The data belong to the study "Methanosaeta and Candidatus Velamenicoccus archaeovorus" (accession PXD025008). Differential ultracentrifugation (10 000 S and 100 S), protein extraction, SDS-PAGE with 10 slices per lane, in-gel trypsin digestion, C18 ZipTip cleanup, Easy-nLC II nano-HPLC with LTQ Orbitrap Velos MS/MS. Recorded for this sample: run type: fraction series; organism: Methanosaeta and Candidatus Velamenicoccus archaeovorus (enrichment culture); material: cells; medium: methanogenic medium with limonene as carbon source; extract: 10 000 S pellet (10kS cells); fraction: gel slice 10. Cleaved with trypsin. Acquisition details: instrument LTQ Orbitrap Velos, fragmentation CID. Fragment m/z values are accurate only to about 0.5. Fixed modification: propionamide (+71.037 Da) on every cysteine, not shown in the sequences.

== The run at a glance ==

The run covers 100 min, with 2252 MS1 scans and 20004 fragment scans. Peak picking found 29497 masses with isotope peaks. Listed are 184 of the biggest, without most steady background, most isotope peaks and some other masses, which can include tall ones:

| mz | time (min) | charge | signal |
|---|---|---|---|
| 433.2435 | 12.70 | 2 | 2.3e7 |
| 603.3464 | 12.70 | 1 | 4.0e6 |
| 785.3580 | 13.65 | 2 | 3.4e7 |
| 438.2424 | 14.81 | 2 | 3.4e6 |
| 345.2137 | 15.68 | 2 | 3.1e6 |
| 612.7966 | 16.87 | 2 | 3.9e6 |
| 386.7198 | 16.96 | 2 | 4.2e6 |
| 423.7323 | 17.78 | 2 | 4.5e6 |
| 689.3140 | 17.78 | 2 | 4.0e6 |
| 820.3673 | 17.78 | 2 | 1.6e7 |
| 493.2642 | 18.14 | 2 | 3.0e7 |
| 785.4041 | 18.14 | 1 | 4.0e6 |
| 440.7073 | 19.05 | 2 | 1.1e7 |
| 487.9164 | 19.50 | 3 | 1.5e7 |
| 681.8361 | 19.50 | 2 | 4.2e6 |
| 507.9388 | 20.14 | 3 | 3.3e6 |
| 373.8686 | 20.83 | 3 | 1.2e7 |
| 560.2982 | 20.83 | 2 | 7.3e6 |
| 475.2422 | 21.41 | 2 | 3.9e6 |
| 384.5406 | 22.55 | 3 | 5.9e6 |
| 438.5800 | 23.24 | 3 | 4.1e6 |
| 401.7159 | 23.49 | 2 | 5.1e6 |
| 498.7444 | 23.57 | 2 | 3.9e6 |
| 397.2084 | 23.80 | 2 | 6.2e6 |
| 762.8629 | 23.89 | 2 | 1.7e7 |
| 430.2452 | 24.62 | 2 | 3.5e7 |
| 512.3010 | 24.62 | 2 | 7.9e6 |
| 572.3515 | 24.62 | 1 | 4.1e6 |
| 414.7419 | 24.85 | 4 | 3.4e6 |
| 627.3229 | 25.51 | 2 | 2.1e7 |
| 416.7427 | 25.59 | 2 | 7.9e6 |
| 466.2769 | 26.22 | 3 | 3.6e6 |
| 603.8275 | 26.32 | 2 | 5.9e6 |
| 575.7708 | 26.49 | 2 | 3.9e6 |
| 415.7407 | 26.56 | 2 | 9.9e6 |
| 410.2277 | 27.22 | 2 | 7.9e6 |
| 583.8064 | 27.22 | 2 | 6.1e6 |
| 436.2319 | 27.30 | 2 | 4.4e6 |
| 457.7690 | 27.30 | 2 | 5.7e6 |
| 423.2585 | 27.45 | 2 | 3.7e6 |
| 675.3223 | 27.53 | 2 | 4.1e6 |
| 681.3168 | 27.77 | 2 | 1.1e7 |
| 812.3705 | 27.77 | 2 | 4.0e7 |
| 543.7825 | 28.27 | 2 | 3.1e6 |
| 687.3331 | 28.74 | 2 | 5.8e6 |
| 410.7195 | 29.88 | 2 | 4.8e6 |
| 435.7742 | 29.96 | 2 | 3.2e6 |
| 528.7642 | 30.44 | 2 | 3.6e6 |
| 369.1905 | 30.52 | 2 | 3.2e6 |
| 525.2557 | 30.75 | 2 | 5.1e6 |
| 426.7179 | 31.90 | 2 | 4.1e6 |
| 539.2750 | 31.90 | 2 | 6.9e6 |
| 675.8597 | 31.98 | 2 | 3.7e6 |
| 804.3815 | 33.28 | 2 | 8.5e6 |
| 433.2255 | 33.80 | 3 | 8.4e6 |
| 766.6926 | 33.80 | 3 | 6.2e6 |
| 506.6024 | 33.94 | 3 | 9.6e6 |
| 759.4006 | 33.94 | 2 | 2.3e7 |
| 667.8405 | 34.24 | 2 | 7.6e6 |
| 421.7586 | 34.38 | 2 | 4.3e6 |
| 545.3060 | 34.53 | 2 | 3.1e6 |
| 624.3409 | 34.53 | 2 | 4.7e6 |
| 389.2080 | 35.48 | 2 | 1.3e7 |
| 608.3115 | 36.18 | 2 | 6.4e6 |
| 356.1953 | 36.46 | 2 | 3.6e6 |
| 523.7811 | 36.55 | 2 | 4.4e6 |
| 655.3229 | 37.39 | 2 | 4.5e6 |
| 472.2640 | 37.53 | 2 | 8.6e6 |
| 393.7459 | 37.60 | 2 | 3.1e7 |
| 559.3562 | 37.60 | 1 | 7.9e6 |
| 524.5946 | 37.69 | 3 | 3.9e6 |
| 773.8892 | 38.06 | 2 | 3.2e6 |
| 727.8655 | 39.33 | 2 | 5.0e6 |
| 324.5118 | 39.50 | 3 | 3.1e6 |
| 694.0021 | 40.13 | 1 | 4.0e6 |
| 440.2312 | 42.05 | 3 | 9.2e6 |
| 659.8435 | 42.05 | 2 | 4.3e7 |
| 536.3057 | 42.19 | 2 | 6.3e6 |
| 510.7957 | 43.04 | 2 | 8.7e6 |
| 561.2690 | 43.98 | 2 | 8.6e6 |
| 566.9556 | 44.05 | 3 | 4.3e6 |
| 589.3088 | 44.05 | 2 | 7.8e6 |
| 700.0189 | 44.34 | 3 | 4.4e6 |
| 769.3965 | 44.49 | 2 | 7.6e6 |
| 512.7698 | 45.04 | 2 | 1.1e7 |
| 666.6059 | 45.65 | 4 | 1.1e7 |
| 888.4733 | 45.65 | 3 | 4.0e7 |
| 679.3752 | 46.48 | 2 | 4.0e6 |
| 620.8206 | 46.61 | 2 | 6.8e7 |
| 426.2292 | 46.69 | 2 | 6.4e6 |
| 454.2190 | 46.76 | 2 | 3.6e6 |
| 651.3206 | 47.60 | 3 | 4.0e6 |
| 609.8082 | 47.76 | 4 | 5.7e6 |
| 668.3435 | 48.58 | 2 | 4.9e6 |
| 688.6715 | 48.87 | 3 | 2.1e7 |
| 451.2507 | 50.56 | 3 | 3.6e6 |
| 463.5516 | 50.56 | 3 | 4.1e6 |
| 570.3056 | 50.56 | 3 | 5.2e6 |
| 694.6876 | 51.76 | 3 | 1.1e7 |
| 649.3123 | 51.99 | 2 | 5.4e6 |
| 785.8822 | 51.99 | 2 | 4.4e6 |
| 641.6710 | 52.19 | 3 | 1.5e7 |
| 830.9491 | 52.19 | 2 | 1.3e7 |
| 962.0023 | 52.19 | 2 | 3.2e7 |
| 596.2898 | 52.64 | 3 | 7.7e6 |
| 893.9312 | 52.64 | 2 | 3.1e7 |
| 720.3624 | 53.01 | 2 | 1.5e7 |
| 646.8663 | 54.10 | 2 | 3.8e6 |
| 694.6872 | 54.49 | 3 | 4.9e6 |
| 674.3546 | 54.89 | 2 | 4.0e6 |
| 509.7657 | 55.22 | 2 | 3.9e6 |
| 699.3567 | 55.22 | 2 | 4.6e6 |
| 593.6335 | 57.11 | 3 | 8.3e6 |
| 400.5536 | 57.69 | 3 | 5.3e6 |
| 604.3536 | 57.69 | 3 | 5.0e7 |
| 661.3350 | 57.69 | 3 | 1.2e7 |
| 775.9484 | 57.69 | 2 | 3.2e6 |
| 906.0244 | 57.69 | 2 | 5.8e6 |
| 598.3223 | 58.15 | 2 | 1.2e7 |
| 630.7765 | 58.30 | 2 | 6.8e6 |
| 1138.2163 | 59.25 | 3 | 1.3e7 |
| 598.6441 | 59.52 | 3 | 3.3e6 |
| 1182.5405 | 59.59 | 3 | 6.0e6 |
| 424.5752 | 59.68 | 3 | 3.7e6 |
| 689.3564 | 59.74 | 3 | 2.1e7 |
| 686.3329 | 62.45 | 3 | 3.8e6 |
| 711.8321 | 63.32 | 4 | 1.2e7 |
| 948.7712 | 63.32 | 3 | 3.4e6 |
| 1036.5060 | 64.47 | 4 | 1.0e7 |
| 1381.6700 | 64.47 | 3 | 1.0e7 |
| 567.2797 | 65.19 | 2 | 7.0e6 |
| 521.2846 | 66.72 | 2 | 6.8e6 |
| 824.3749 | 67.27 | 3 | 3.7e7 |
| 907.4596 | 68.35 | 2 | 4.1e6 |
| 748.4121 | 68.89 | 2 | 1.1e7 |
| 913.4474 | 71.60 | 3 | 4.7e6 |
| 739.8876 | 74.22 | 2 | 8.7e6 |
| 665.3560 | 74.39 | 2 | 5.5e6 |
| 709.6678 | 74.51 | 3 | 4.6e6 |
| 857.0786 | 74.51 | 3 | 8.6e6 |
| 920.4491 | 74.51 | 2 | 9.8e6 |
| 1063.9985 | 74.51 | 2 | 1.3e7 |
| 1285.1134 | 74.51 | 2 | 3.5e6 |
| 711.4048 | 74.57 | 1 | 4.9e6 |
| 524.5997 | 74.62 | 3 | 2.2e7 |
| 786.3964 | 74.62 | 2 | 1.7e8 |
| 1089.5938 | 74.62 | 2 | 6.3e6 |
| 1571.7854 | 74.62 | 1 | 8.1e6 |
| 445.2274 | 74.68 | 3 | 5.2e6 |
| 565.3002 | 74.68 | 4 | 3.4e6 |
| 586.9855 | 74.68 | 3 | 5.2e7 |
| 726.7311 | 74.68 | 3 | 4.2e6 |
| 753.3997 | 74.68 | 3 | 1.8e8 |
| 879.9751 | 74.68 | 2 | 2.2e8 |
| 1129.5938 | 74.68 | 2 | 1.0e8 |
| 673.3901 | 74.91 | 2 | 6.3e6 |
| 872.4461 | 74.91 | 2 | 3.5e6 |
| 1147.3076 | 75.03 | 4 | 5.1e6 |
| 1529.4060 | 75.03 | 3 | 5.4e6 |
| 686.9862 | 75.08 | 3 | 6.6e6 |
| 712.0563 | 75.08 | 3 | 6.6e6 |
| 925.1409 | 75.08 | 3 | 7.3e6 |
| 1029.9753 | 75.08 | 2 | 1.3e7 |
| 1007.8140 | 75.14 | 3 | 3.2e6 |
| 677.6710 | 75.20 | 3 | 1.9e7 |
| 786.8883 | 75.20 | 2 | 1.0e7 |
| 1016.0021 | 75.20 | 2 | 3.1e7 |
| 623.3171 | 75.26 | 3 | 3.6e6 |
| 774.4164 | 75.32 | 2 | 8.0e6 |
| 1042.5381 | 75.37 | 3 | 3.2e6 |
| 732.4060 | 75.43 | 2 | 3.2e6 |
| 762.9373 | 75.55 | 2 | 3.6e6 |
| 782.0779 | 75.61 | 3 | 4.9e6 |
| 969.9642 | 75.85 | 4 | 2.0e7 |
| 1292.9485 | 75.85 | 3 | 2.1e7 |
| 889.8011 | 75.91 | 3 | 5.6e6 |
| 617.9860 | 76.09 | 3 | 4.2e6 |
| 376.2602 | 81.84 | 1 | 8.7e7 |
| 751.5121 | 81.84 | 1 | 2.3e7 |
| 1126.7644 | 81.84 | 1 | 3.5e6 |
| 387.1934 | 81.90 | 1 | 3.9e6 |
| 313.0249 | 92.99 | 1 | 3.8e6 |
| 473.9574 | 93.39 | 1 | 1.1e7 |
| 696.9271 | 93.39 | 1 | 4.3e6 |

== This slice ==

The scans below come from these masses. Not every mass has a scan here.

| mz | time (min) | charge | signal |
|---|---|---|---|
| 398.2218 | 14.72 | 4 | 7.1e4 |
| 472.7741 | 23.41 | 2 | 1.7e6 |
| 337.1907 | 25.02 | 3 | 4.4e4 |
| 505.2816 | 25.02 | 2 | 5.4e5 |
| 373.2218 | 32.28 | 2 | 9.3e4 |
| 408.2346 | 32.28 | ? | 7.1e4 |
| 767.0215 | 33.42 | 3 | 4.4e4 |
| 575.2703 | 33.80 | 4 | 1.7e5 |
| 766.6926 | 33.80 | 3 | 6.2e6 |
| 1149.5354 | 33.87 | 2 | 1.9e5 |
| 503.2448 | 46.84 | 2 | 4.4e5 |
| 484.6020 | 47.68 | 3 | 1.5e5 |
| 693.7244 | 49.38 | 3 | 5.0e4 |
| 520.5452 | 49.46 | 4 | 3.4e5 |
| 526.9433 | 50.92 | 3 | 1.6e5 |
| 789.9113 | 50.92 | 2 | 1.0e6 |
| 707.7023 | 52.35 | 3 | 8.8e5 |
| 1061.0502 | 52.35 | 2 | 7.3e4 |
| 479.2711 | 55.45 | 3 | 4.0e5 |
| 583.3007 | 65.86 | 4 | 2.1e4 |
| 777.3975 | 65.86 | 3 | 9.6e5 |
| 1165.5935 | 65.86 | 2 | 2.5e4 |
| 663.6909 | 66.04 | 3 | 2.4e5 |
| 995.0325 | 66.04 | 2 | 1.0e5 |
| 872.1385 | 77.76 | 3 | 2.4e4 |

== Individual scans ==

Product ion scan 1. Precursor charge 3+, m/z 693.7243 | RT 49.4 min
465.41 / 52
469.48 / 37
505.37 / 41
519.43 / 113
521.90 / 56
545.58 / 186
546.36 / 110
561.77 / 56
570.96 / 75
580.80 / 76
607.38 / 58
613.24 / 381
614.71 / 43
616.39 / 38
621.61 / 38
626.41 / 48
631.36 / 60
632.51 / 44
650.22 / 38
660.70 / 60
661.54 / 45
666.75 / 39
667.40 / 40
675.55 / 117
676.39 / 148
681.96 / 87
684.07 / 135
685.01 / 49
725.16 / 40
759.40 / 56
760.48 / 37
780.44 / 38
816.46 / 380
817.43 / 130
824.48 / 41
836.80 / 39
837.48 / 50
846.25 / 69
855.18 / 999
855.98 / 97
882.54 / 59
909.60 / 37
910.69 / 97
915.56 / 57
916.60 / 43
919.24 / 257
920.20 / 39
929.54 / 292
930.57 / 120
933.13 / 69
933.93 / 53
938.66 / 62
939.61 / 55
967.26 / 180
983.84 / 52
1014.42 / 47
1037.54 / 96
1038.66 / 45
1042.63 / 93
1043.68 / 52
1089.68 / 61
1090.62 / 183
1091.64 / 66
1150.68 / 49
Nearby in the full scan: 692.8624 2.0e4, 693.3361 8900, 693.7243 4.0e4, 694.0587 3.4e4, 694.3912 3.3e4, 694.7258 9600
What it could be:
1. IEKPEQVNVILGQSHFIK [99%]
Peak annotations: b9^2 at 519.43, y9^2 at 521.90, y16^3 at 613.24, y5 at 631.36, y6 at 759.40, y7 at 816.46, y7 13C at 817.43, b7 at 824.48, y15^2 at 855.18, y16^2 at 919.24, y8 at 929.54, y8 13C at 930.57, b8 at 938.66, b17^2 at 967.26, b9 at 1037.54, b9 13C at 1038.66, y9 at 1042.63, y9 13C at 1043.68, b10 at 1150.68

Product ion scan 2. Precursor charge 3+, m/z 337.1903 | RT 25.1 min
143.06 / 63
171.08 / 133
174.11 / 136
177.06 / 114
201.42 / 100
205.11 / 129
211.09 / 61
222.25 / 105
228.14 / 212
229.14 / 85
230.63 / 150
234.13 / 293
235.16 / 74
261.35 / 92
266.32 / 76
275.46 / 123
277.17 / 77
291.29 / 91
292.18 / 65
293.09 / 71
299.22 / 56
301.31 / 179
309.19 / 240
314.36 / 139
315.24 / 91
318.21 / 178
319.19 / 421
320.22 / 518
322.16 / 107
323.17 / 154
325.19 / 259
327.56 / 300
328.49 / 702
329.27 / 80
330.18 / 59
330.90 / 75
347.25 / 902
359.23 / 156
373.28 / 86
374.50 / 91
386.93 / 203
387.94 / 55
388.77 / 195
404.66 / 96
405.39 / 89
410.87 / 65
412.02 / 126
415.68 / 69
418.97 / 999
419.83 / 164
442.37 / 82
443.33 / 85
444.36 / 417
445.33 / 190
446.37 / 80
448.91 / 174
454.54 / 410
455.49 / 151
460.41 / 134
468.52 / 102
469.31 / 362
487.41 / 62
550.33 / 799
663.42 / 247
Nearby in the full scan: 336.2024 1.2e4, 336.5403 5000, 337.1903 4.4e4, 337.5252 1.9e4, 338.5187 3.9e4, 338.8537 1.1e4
What it could be:
1. KYEELLSK [98%]
Peak annotations: b3^2 at 211.09, y4^2 at 230.63, y2 at 234.13, y3 at 347.25, b6^2 at 388.77, y4 at 460.41, b4 at 550.33, b5 at 663.42

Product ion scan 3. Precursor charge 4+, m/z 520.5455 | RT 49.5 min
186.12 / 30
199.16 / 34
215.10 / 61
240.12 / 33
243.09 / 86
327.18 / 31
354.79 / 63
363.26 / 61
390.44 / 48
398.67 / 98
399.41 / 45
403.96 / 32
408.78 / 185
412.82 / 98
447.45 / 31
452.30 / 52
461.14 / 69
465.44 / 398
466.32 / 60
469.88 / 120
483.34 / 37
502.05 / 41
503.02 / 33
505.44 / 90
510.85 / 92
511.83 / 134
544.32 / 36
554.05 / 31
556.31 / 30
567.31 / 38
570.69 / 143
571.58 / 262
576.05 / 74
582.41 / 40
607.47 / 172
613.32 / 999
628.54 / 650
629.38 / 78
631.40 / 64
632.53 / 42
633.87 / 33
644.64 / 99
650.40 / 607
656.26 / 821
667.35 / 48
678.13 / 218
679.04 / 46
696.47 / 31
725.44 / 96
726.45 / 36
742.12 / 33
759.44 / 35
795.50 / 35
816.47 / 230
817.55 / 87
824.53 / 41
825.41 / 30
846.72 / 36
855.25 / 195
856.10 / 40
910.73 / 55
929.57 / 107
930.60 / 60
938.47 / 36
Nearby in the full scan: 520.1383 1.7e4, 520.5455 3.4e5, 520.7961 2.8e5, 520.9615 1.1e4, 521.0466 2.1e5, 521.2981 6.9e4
The same neutral mass as scan 1, in a different charge state and at about the same time. The peaks in common include that scan's b7, b8, y5, y6, y7, y8, y15^2 and y16^3.
What it could be:
1. IEKPEQVNVILGQSHFIK [99%]
Peak annotations: a2 at 215.10, b2 at 243.09, y7^2 at 408.78, b7^2 at 412.82, y8^2 at 465.44, b8^2 at 469.88, y4 at 544.32, y15^3 at 570.69, y10^2 at 571.58, b10^2 at 576.05, y16^3 at 613.32, y11^2 at 628.54, y5 at 631.40, y17^3 at 656.26, y12^2 at 678.13, b6 at 725.44, b6 13C at 726.45, y13^2 at 742.12, y6 at 759.44, y7 at 816.47, y7 13C at 817.55, b7 at 824.53, y15^2 at 855.25, y8 at 929.57, y8 13C at 930.60, b8 at 938.47

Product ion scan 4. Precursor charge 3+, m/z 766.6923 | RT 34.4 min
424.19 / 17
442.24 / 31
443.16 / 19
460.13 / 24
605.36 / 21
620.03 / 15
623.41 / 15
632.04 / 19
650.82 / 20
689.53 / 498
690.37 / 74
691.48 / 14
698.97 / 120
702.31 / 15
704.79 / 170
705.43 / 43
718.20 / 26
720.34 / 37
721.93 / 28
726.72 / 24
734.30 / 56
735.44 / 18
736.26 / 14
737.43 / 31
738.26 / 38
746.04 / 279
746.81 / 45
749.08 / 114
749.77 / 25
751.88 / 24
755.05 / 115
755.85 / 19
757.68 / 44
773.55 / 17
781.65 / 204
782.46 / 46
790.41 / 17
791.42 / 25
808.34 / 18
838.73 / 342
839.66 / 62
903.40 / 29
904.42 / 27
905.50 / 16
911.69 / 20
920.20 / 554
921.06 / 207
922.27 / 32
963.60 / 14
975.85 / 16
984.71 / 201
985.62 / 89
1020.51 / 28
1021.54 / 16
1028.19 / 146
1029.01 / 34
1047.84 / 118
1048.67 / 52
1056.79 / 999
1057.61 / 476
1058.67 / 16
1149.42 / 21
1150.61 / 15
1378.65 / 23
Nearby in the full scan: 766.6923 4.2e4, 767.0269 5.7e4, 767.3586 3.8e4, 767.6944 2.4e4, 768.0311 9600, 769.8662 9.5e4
What it could be:
1. SVGSEYNALPNAEEKQNYER [90%]
Peak annotations: b5-H2O at 442.24, b6-H2O at 605.36, y11^2 at 689.53, y18^3 at 704.79, b7-NH3 at 720.34, y12^2 at 746.04, y13^2 at 781.65, b8-NH3 at 791.42, y14^2 at 838.73, b9-H2O at 903.40, y15^2 at 920.20, y16^2 at 984.71, y17^2 at 1028.19, y18-H2O^2 or y18-NH3^2 at 1047.84, y18^2 at 1056.79

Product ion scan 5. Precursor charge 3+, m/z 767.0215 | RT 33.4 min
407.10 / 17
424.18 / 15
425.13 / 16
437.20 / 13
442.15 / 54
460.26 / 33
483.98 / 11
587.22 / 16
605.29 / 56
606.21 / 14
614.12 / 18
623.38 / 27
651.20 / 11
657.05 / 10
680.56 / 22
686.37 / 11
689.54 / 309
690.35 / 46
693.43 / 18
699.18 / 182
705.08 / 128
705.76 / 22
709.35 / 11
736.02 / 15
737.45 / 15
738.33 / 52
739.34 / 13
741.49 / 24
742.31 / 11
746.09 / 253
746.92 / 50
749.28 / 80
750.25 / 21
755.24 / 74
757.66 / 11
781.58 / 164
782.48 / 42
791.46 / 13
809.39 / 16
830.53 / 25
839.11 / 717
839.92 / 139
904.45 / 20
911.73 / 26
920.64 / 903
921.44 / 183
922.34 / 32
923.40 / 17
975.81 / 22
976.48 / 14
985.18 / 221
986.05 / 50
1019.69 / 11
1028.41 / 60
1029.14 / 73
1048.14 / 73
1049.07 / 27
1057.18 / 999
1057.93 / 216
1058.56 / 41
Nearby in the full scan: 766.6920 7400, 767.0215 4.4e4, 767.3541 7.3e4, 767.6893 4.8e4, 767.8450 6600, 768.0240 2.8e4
Against scan 4, the neutral mass is about 0.99 Da heavier. Shared peaks include scan 4's y12^2, y13^2, y14^2, y15^2, y16^2, y17^2, y18^2 and y18^3.
What it could be:
1. SVGSEYN[+0.9840]ALPNAEEKQNYER [95%]
Peak annotations: b5-H2O at 442.15, b5 at 460.26, b6-H2O at 605.29, b6-H2O 13C at 606.21, b6 at 623.38, y11^2 at 689.54, y18-H2O^3 at 699.18, y18^3 at 705.08, b7 at 738.33, b7 13C at 739.34, y12^2 at 746.09, y13^2 at 781.58, y14^2 at 839.11, b9-H2O at 904.45, y15^2 at 920.64, y16^2 at 985.18, y17^2 at 1028.41, y18^2 at 1057.18

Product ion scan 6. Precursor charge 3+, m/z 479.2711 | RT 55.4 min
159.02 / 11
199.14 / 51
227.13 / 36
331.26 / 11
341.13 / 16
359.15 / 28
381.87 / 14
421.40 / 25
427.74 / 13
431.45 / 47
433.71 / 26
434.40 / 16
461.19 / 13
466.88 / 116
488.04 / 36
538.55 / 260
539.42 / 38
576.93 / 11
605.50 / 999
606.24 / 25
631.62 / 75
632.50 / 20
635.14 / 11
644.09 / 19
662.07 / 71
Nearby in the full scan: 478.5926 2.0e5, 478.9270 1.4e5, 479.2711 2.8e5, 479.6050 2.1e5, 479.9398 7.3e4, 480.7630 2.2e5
What it could be:
1. LIGMFTEKDILR [99%]
Peak annotations: a2 at 199.14, b2 at 227.13, y10^2 at 605.50, b11^2 at 631.62, y11^2 at 662.07

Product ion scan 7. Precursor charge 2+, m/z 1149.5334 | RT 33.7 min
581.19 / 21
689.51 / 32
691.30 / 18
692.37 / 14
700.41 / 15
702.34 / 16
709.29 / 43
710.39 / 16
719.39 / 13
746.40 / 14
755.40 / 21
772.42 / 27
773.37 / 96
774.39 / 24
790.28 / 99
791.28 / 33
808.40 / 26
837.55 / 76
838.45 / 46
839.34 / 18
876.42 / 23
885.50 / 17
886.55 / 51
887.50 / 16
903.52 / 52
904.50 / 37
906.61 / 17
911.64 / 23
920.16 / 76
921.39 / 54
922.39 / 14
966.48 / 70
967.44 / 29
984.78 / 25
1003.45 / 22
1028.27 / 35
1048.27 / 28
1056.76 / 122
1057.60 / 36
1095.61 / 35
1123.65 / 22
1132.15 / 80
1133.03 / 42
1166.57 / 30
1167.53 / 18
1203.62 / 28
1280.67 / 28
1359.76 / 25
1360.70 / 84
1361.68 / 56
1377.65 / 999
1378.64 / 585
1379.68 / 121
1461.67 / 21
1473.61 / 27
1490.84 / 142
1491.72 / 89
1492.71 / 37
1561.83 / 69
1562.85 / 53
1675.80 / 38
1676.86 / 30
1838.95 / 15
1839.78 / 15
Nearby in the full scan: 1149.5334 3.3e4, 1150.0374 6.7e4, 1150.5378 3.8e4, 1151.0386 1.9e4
Same neutral mass as scan 4, in a different charge state. Recurring here: scan 4's y11^2, y15^2 and y18^2.
What it could be:
1. SVGSEYNALPNAEEKQNYER [99%]
Peak annotations: y4 at 581.19, y11^2 at 689.51, y5-H2O at 691.30, y13-H2O^2 at 772.42, b8-H2O at 790.28, b8 at 808.40, y6 at 837.55, b9-H2O at 903.52, y15^2 at 920.16, b9 at 921.39, b9 13C at 922.39, y7 at 966.48, y7 13C at 967.44, y18^2 at 1056.76, y8 at 1095.61, y9 at 1166.57, y9 13C at 1167.53, b12 at 1203.62, y10 at 1280.67, y11-H2O at 1359.76, y11-NH3 at 1360.70, y11-NH3 13C at 1361.68, y11 at 1377.65, y11 13C at 1378.64, b14 at 1461.67, y12-NH3 at 1473.61, y12 at 1490.84, y12 13C at 1491.72, y14 at 1675.80, y14 13C at 1676.86

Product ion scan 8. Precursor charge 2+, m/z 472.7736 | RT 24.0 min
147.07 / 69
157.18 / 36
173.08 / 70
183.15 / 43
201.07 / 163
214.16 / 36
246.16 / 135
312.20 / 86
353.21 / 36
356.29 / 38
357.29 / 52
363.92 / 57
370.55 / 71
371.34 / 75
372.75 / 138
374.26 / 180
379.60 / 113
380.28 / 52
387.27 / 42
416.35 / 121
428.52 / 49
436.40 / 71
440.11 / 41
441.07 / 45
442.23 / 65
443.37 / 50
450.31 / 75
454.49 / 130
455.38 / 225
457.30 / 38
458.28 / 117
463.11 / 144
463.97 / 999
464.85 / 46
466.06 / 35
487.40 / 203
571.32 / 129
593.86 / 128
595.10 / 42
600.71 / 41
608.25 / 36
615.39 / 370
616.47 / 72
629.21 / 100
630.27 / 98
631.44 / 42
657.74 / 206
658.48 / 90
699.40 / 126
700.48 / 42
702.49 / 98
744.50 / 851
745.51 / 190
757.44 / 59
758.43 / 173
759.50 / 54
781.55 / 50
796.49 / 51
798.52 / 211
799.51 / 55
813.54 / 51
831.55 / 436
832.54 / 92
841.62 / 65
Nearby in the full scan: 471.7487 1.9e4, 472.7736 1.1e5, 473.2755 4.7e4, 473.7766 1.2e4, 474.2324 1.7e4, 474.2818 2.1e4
What it could be:
1. LSEQLQVK [99%]
Peak annotations: y1 at 147.07, a2 at 173.08, b2-H2O at 183.15, b2 at 201.07, y2 at 246.16, b3-H2O at 312.20, y3-H2O at 356.29, y3-NH3 at 357.29, y6^2 at 372.75, y3 at 374.26, y7^2 at 416.35, b4 at 458.28, prec-H2O^2 at 463.97, y4 at 487.40, b5 at 571.32, y5 at 615.39, y5 13C at 616.47, b6 at 699.40, b6 13C at 700.48, y6 at 744.50, y6 13C at 745.51, b7 at 798.52, b7 13C at 799.51, y7-H2O at 813.54, y7 at 831.55, y7 13C at 832.54

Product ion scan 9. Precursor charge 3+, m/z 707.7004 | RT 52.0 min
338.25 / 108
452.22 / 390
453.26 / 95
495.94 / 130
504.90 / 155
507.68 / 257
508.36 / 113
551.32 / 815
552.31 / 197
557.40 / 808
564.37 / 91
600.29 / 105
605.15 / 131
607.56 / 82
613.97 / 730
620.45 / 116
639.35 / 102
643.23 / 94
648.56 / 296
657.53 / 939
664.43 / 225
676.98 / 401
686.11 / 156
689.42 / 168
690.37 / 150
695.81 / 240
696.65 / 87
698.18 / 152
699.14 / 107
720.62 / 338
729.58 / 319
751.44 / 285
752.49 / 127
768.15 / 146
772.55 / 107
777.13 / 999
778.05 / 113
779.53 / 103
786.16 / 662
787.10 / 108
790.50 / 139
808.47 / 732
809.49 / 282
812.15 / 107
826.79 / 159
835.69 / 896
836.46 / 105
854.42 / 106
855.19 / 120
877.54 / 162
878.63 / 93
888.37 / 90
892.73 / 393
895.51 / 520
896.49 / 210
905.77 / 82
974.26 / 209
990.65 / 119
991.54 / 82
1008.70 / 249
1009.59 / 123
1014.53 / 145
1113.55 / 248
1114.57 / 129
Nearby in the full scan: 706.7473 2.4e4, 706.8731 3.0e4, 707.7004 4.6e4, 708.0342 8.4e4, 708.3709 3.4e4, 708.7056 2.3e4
What it could be:
1. TAQREEADLVLSGSLVNYR [99%]
Peak annotations: y2 at 338.25, y3 at 452.22, y3 13C at 453.26, y9^2 at 504.90, b9^2 at 507.68, y4 at 551.32, y4 13C at 552.31, b10^2 at 557.40, b11^2 at 613.97, b12^2 at 657.53, y5 at 664.43, b13-H2O^2 at 676.98, b13^2 at 686.11, b14-H2O^2 at 720.62, b14^2 at 729.58, y6 at 751.44, y6 13C at 752.49, b15-H2O^2 at 777.13, b15^2 at 786.16, y7 at 808.47, y7 13C at 809.49, b16^2 at 835.69, b17^2 at 892.73, y8 at 895.51, y8 13C at 896.49, b18^2 at 974.26, y9 at 1008.70, y9 13C at 1009.59, b9 at 1014.53, b10 at 1113.55, b10 13C at 1114.57

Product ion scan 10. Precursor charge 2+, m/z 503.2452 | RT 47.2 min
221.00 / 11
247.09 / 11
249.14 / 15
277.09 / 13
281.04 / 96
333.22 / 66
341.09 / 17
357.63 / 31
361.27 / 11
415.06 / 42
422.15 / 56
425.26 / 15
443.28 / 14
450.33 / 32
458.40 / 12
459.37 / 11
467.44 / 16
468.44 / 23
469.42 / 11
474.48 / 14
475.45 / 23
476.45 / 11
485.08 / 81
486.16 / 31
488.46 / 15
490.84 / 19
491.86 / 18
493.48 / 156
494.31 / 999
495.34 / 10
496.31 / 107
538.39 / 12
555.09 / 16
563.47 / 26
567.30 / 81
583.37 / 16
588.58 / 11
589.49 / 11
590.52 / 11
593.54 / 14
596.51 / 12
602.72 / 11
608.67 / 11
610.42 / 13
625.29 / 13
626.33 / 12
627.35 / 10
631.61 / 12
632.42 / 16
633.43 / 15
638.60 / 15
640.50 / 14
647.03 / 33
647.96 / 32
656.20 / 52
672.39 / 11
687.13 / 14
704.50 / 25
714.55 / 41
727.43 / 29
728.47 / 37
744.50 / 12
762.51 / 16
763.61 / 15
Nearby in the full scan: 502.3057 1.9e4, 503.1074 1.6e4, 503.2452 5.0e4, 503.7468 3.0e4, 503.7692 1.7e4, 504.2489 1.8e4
What it could be:
1. QYFAYWK [60%]
Peak annotations: y2 at 333.22, y5^2 at 357.63, b3-NH3 at 422.15, prec-H2O^2 at 494.31, y3 at 496.31, y4 at 567.30, b5-NH3 at 656.20, y5 at 714.55

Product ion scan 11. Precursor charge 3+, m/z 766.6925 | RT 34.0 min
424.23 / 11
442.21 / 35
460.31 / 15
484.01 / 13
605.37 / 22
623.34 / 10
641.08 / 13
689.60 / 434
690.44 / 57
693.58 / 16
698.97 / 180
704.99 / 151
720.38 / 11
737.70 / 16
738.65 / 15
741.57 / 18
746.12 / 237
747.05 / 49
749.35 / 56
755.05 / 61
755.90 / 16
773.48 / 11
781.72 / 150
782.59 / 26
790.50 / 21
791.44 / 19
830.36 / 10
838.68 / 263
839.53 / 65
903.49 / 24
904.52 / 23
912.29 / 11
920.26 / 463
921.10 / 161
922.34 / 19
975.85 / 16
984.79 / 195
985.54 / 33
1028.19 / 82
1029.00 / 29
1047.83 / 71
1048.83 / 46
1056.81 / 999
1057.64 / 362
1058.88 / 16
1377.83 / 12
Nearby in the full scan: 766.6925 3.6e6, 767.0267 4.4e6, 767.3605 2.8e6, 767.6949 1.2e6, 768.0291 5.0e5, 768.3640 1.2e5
The same precursor as scan 4 and at about the same time. Recurring here: that scan's y12^2, y13^2, y14^2, y15^2, y16^2, y17^2, y18^2 and y18^3.
What it could be:
1. SVGSEYNALPNAEEKQNYER [99%]
Peak annotations: b5-H2O at 442.21, b6-H2O at 605.37, y11^2 at 689.60, y18^3 at 704.99, y12^2 at 746.12, y13^2 at 781.72, b8-H2O at 790.50, y14^2 at 838.68, b9-H2O at 903.49, y15^2 at 920.26, y16^2 at 984.79, y17^2 at 1028.19, y18^2 at 1056.81

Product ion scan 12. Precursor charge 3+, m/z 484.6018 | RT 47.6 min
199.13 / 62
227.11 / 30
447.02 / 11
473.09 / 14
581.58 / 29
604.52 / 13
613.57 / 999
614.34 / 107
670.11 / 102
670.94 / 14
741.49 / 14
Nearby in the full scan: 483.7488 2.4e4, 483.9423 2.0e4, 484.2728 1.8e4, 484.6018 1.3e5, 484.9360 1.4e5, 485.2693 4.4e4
Compared with scan 6, this peptide measures about 15.99 Da heavier. Recurring here: scan 6's b2. Moved by the same mass, divided by the ion's charge: that scan's y10^2 to 613.57, y11^2 to 670.11.
What it could be:
1. LIGM[+15.9949]FTEKDILR [60%]
Peak annotations: a2 at 199.13, b2 at 227.11, y10^2 at 613.57, y11^2 at 670.11

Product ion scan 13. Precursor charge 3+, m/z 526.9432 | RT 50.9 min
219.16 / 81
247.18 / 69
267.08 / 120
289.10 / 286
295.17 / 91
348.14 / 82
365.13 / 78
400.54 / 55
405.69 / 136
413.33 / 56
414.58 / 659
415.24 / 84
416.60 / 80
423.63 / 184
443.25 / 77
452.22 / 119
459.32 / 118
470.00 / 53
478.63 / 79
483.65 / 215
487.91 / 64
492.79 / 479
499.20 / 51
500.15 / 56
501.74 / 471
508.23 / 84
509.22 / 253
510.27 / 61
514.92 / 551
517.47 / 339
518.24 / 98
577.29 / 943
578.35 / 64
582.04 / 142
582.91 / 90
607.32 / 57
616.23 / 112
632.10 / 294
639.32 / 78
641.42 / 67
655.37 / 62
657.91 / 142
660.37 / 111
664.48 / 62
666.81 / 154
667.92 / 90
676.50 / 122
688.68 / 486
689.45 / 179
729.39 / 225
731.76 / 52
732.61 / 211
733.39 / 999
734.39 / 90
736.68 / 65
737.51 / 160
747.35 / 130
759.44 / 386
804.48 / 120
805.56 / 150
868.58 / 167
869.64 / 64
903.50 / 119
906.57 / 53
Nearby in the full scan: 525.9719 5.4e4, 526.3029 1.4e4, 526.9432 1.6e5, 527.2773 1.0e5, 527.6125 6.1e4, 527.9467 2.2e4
What it could be:
1. VFTPGTGSVGVPGFEK [99%]
Peak annotations: a2 at 219.16, b2 at 247.18, y5^2 at 289.10, b3 at 348.14, b8-H2O^2 at 365.13, b9-H2O^2 at 414.58, y8^2 at 416.60, b9^2 at 423.63, b10-H2O^2 at 443.25, b10^2 at 452.22, b11-H2O^2 at 492.79, b11^2 at 501.74, y5 at 577.29, y5 13C at 578.35, y13-H2O^2 at 607.32, y13^2 at 616.23, b7 at 660.37, y14^2 at 666.81, y6 at 676.50, b8-H2O at 729.39, y7 at 733.39, y7 13C at 734.39, b8 at 747.35, b10 at 903.50

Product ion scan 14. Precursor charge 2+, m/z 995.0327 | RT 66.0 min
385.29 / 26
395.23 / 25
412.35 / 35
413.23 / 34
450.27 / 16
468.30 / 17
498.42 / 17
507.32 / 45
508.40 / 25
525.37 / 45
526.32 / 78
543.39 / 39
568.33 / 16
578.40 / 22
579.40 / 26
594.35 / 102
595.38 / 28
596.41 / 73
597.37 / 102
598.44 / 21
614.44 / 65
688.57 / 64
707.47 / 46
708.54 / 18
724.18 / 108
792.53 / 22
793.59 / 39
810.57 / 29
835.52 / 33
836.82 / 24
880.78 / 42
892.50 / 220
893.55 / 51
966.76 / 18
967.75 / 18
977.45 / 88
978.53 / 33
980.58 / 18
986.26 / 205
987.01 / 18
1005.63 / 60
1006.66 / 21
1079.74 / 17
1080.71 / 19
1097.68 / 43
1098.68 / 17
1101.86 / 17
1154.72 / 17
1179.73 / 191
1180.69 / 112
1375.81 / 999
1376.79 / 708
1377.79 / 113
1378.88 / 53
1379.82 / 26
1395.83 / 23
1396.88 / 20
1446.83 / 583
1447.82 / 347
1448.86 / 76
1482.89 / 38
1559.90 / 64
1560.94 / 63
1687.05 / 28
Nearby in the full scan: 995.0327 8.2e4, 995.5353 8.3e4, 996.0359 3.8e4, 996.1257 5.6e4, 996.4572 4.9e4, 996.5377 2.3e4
What it could be:
1. QTSLIAPVCIGQISGFGAR [99%]
Peak annotations: b4-H2O at 412.35, y4 at 450.27, y5 at 507.32, b5-H2O at 525.37, b5-NH3 at 526.32, b5 at 543.39, y6 at 594.35, y6 13C at 595.38, b6-H2O at 596.41, b6-NH3 at 597.37, b6-NH3 13C at 598.44, b6 at 614.44, y13^2 at 688.57, y7 at 707.47, y7 13C at 708.54, y14^2 at 724.18, b8-H2O at 792.53, b8-NH3 at 793.59, b8 at 810.57, y8 at 835.52, y17^2 at 880.78, y9 at 892.50, y9 13C at 893.55, prec-H2O^2 at 986.26, y10 at 1005.63, y10 13C at 1006.66, b10-H2O at 1079.74, b10 at 1097.68, b10 13C at 1098.68, b11 at 1154.72, y11 at 1179.73, y11 13C at 1180.69, y13 at 1375.81, y13 13C at 1376.79, b13 at 1395.83, b13 13C at 1396.88, y14 at 1446.83, y14 13C at 1447.82, b14 at 1482.89, y15 at 1559.90, y15 13C at 1560.94, b16 at 1687.05

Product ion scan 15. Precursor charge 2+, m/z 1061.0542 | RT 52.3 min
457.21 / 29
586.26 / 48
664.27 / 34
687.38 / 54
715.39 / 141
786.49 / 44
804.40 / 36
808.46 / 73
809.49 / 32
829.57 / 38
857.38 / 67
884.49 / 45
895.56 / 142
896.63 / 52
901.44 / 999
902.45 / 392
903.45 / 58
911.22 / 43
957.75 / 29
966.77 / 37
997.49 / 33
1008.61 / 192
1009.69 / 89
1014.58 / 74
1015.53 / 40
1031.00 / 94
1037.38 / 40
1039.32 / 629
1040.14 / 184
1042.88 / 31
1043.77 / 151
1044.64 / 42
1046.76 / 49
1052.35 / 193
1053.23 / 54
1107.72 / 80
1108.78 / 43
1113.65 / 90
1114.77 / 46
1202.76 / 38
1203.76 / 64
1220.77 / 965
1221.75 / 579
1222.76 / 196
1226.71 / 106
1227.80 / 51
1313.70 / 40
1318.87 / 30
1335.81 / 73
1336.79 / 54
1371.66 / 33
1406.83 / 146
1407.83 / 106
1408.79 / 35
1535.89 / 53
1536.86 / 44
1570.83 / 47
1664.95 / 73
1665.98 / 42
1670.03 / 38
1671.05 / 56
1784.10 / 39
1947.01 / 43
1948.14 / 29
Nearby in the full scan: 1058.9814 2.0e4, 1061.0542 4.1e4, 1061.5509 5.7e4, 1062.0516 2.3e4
The same neutral mass as scan 9, at another charge and at about the same time. Recurring here: that scan's b9, b10, y7, y8 and y9.
What it could be:
1. TAQREEADLVLSGSLVNYR [99%]
Peak annotations: b4 at 457.21, b5 at 586.26, a6 at 687.38, b6 at 715.39, b7 at 786.49, y7 at 808.46, y7 13C at 809.49, b8-NH3 at 884.49, y8 at 895.56, y8 13C at 896.63, b8 at 901.44, b8 13C at 902.45, y16^2 at 911.22, b9-NH3 at 997.49, y9 at 1008.61, y9 13C at 1009.69, b9 at 1014.58, b9 13C at 1015.53, prec-H2O^2 at 1052.35, y10 at 1107.72, y10 13C at 1108.78, b10 at 1113.65, b10 13C at 1114.77, y11-H2O at 1202.76, y11-NH3 at 1203.76, y11 at 1220.77, y11 13C at 1221.75, b11 at 1226.71, b11 13C at 1227.80, b12 at 1313.70, y12 at 1335.81, y12 13C at 1336.79, y13 at 1406.83, y13 13C at 1407.83, y14 at 1535.89, y14 13C at 1536.86, b15 at 1570.83, y15 at 1664.95, y15 13C at 1665.98, b16 at 1670.03, b17 at 1784.10, b18 at 1947.01, b18 13C at 1948.14

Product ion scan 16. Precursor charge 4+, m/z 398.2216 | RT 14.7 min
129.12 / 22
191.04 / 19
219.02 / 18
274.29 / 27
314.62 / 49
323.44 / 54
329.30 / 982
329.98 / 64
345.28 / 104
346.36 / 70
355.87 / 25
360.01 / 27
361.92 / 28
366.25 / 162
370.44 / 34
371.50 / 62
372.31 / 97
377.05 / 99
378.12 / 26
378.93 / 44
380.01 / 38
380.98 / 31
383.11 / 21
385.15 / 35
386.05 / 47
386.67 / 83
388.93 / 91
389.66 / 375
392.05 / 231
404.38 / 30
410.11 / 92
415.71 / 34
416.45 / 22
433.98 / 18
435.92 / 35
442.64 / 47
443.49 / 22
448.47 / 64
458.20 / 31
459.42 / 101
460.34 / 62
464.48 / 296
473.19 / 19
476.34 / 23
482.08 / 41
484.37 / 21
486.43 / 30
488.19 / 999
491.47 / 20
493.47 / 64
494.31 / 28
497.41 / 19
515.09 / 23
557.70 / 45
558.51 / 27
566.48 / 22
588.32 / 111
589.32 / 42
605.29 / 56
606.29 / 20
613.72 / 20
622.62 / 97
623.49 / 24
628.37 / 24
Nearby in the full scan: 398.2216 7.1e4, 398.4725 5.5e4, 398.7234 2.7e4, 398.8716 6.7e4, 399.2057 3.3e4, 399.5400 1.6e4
What it could be:
1. KAFEETKKPADAVR [99%]
Peak annotations: y2 at 274.29, y9^3 or b3-H2O at 329.30, y3 at 345.28, y12^3 at 464.48, b4 at 476.34, y13^3 at 488.19, b5-NH3 at 588.32, b5-NH3 13C at 589.32, b5 at 605.29, b5 13C at 606.29, y11^2 at 622.62, y6 at 628.37

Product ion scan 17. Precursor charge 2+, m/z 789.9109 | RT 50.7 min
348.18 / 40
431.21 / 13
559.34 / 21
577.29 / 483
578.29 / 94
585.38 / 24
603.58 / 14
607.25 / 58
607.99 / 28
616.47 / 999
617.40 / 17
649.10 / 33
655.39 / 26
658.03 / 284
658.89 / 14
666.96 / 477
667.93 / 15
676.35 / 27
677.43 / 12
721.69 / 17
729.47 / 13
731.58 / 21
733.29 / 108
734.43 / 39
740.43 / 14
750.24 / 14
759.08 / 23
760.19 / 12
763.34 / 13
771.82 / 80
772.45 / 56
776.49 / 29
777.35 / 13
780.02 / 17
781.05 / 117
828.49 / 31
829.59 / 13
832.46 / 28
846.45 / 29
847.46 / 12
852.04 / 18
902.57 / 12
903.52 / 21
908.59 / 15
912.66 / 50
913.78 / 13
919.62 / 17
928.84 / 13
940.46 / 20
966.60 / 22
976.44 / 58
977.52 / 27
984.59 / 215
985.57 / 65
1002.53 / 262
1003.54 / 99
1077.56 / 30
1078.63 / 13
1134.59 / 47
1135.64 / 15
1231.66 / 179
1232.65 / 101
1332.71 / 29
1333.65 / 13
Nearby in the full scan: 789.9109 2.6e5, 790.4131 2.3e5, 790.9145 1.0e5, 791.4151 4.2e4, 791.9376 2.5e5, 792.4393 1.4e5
Same neutral mass as scan 13, at another charge and at about the same time. Recurring here: scan 13's b3, b10, y5, y6, y7, y13^2 and y14^2.
What it could be:
1. VFTPGTGSVGVPGFEK [99%]
Peak annotations: b3 at 348.18, y5 at 577.29, y5 13C at 578.29, b6-H2O at 585.38, y13^2 at 616.47, y14-H2O^2 at 658.03, y14^2 at 666.96, y6 at 676.35, y6 13C at 677.43, y7 at 733.29, y7 13C at 734.43, prec-H2O^2 at 781.05, b9-H2O at 828.49, b9-H2O 13C at 829.59, y8 at 832.46, b9 at 846.45, b9 13C at 847.46, b10 at 903.52, y10 at 976.44, y10 13C at 977.52, b11-H2O at 984.59, b11-H2O 13C at 985.57, b11 at 1002.53, b11 13C at 1003.54, y11 at 1077.56, y11 13C at 1078.63, y12 at 1134.59, y12 13C at 1135.64, y13 at 1231.66, y13 13C at 1232.65, y14 at 1332.71, y14 13C at 1333.65

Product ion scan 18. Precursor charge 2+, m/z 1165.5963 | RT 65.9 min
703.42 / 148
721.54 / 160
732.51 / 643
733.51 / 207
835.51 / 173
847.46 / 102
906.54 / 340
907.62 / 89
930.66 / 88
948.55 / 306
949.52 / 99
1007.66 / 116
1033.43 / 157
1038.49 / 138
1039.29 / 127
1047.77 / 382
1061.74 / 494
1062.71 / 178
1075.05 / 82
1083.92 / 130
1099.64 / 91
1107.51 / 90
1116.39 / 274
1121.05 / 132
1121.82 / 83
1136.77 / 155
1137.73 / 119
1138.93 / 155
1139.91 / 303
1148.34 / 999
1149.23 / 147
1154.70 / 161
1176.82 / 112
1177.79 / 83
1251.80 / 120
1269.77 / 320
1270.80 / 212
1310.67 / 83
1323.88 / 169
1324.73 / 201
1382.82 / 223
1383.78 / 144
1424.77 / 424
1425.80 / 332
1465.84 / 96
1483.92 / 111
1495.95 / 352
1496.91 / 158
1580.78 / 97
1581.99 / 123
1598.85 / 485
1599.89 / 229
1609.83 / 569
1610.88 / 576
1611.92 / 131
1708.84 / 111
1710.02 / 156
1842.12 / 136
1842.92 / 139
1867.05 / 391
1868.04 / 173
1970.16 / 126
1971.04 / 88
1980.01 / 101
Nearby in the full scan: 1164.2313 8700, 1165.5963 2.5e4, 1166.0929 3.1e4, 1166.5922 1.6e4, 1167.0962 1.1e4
What it could be:
1. VHGGLGTVNATFDLTDGWQLTK [99%]
Peak annotations: b8-H2O at 703.42, b8 at 721.54, y6 at 732.51, y6 13C at 733.51, b9 at 835.51, y7 at 847.46, b10 at 906.54, b10 13C at 907.62, y8-H2O at 930.66, y8 at 948.55, y8 13C at 949.52, b11 at 1007.66, y20^2 at 1047.77, y9 at 1061.74, y9 13C at 1062.71, y21^2 at 1116.39, b12-H2O at 1136.77, b12-H2O 13C at 1137.73, b12 at 1154.70, y10 at 1176.82, y10 13C at 1177.79, b13-H2O at 1251.80, b13 at 1269.77, b13 13C at 1270.80, y11 at 1323.88, b14 at 1382.82, b14 13C at 1383.78, y12 at 1424.77, y12 13C at 1425.80, b15-H2O at 1465.84, b15 at 1483.92, y13 at 1495.95, y13 13C at 1496.91, b16-H2O at 1580.78, b16 at 1598.85, b16 13C at 1599.89, y14 at 1609.83, y14 13C at 1610.88, y15 at 1708.84, b18 at 1842.12, b18 13C at 1842.92, y17 at 1867.05, y17 13C at 1868.04, b19 at 1970.16, b19 13C at 1971.04, y18 at 1980.01

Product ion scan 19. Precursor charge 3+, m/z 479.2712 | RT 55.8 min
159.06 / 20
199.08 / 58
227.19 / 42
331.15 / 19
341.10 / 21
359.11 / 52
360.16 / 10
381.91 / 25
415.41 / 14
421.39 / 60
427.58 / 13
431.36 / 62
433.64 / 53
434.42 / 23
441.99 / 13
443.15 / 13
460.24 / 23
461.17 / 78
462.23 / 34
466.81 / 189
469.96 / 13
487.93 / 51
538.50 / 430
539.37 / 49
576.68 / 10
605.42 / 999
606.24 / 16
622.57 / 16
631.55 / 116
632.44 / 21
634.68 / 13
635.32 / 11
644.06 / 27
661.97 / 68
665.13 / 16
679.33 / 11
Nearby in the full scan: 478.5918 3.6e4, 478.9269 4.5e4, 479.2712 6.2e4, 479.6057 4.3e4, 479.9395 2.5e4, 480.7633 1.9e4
Same precursor as scan 6 and at about the same time. The peaks in common include scan 6's b2, b11^2, y10^2 and y11^2.
What it could be:
1. LIGMFTEKDILR [99%]
Peak annotations: b2 at 227.19, y10^2 at 605.42, b11^2 at 631.55, y11^2 at 661.97

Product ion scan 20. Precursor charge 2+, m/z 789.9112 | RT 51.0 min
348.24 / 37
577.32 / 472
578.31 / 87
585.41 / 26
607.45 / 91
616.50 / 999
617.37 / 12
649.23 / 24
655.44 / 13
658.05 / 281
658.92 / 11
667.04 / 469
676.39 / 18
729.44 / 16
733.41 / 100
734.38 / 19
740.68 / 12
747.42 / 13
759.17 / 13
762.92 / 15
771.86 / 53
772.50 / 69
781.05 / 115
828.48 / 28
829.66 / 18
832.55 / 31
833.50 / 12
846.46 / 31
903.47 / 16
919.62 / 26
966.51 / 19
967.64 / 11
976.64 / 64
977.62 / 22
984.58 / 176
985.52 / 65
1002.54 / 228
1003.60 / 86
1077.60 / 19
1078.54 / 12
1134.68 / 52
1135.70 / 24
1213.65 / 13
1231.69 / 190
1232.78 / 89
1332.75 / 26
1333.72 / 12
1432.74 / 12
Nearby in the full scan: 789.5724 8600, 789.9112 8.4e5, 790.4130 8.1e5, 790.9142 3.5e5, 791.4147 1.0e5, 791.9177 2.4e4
Same neutral mass as scan 13, at another charge and at about the same time. The peaks in common include that scan's b3, b8, b10, y5, y6, y7, y13^2 and y14^2.
What it could be:
1. VFTPGTGSVGVPGFEK [99%]
Peak annotations: b3 at 348.24, y5 at 577.32, y5 13C at 578.31, b6-H2O at 585.41, y13-H2O^2 at 607.45, y13^2 at 616.50, y14-H2O^2 at 658.05, y14^2 at 667.04, y6 at 676.39, b8-H2O at 729.44, y7 at 733.41, y7 13C at 734.38, b8 at 747.42, prec-H2O^2 at 781.05, b9-H2O at 828.48, b9-H2O 13C at 829.66, y8 at 832.55, y8 13C at 833.50, b9 at 846.46, b10 at 903.47, y9 at 919.62, y10 at 976.64, y10 13C at 977.62, b11-H2O at 984.58, b11-H2O 13C at 985.52, b11 at 1002.54, b11 13C at 1003.60, y12 at 1134.68, y12 13C at 1135.70, y13-H2O at 1213.65, y13 at 1231.69, y13 13C at 1232.78, y14 at 1332.75, y14 13C at 1333.72, b15 at 1432.74

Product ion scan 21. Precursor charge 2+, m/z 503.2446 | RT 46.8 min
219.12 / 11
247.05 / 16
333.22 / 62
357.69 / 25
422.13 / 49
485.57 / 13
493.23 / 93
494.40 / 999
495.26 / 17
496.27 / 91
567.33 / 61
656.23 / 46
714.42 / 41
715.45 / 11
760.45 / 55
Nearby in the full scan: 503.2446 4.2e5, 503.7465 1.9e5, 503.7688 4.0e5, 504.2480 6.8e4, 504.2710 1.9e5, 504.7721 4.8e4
What it could be:
1. QYFAYWK [95%]
Peak annotations: y2 at 333.22, y5^2 at 357.69, b3-NH3 at 422.13, b4-NH3 at 493.23, prec-H2O^2 at 494.40, y3 at 496.27, y4 at 567.33, b5-NH3 at 656.23, y5 at 714.42, y5 13C at 715.45

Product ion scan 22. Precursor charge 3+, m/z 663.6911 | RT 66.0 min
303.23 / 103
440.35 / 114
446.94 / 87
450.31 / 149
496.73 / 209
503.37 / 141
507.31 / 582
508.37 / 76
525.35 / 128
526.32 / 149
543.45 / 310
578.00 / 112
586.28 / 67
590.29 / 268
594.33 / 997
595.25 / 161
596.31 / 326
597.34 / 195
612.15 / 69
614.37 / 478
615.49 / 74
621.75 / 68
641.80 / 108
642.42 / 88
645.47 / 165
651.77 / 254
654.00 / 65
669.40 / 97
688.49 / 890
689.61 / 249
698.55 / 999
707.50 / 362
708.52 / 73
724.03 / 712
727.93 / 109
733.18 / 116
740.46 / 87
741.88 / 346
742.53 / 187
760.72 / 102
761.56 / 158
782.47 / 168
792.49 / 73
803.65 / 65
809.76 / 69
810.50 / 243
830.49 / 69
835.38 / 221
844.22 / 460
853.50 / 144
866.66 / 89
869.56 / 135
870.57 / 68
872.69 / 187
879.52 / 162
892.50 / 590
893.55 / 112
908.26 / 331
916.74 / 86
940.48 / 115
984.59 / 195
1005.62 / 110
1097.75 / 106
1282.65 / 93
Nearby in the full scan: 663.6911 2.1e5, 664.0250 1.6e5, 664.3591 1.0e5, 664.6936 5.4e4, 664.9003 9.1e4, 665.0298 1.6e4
The same neutral mass as scan 14, at another charge and at about the same time. Shared peaks include that scan's y5, y6, y7, y8, y9, y10, y13^2 and y14^2.
What it could be:
1. QTSLIAPVCIGQISGFGAR [99%]
Peak annotations: y3 at 303.23, y9^2 at 446.94, y4 at 450.31, y10^2 at 503.37, y5 at 507.31, y5 13C at 508.37, b5-H2O at 525.35, b5-NH3 at 526.32, b5 at 543.45, b11^2 at 578.00, y11^2 at 590.29, y6 at 594.33, y6 13C at 595.25, b6-H2O at 596.31, b6 at 614.37, b6 13C at 615.49, b12^2 at 641.80, y13^2 at 688.49, b13^2 at 698.55, y7 at 707.50, y7 13C at 708.52, y14^2 at 724.03, b14-H2O^2 at 733.18, b14^2 at 741.88, b15-H2O^2 at 761.56, a8 at 782.47, b8-H2O at 792.49, b8 at 810.50, y8 at 835.38, b16^2 at 844.22, b17^2 at 872.69, y9 at 892.50, y9 13C at 893.55, b18^2 at 908.26, b9 at 984.59, y10 at 1005.62, b10 at 1097.75, b12 at 1282.65

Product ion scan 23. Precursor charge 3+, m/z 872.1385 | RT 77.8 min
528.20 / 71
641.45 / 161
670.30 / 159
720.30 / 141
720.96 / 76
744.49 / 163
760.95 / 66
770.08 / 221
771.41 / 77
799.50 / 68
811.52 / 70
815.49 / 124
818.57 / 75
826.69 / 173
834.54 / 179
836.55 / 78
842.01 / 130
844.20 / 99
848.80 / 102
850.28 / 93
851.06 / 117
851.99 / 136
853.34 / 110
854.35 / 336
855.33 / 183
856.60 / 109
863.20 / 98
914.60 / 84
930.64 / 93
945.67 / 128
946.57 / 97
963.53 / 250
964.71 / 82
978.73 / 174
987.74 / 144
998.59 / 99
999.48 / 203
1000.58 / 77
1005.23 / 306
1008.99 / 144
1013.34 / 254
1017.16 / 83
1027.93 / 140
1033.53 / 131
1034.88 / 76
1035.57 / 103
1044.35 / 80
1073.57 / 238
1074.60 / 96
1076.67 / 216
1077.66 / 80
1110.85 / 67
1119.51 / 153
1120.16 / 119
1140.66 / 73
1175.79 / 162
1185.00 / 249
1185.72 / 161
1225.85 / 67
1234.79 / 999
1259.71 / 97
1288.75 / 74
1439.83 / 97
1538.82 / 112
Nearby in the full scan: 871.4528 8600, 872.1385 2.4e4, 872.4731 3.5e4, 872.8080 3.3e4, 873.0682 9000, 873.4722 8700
What it could be:
1. GEIDLLSSVAAQAALVIENTELMVK [90%]
Peak annotations: b6 at 641.45, b16-H2O^2 at 760.95, b16^2 at 770.08, b8 at 815.49, b17^2 at 826.69, y7 at 834.54, y16^2 at 851.06, b9 at 914.60, y8 at 963.53, y8 13C at 964.71, y19-H2O^2 at 978.73, y19^2 at 987.74, b20^2 at 998.59, y20^2 at 1044.35, y9 at 1076.67, y9 13C at 1077.66, b22-H2O^2 at 1110.85, y10 at 1175.79, b24-H2O^2 at 1225.85, b24^2 at 1234.79, y11 at 1288.75, b15 at 1439.83, b16 at 1538.82

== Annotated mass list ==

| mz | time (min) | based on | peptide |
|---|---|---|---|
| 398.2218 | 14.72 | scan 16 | KAFEETKKPADAVR |
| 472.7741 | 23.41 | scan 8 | LSEQLQVK |
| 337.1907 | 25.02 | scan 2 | KYEELLSK |
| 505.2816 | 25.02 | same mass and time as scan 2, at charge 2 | KYEELLSK |
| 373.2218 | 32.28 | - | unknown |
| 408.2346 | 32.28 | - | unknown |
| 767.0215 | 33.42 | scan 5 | SVGSEYN[+0.9840]ALPNAEEKQNYER |
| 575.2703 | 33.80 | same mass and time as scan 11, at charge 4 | SVGSEYNALPNAEEKQNYER |
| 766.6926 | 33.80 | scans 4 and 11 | SVGSEYNALPNAEEKQNYER |
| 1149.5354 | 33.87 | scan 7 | SVGSEYNALPNAEEKQNYER |
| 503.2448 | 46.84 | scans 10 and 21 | QYFAYWK |
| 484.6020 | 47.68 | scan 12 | LIGM[+15.9949]FTEKDILR (uncertain) |
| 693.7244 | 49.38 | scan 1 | IEKPEQVNVILGQSHFIK |
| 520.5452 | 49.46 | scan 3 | IEKPEQVNVILGQSHFIK |
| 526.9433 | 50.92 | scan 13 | VFTPGTGSVGVPGFEK |
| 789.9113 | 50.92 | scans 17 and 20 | VFTPGTGSVGVPGFEK |
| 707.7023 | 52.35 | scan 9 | TAQREEADLVLSGSLVNYR |
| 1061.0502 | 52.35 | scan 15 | TAQREEADLVLSGSLVNYR |
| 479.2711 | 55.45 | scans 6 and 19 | LIGMFTEKDILR |
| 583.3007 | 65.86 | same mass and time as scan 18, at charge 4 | VHGGLGTVNATFDLTDGWQLTK |
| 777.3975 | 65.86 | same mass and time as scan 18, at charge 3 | VHGGLGTVNATFDLTDGWQLTK |
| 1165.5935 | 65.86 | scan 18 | VHGGLGTVNATFDLTDGWQLTK |
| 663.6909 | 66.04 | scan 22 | QTSLIAPVCIGQISGFGAR |
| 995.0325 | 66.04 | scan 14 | QTSLIAPVCIGQISGFGAR |
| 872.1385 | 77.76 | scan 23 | GEIDLLSSVAAQAALVIENTELMVK |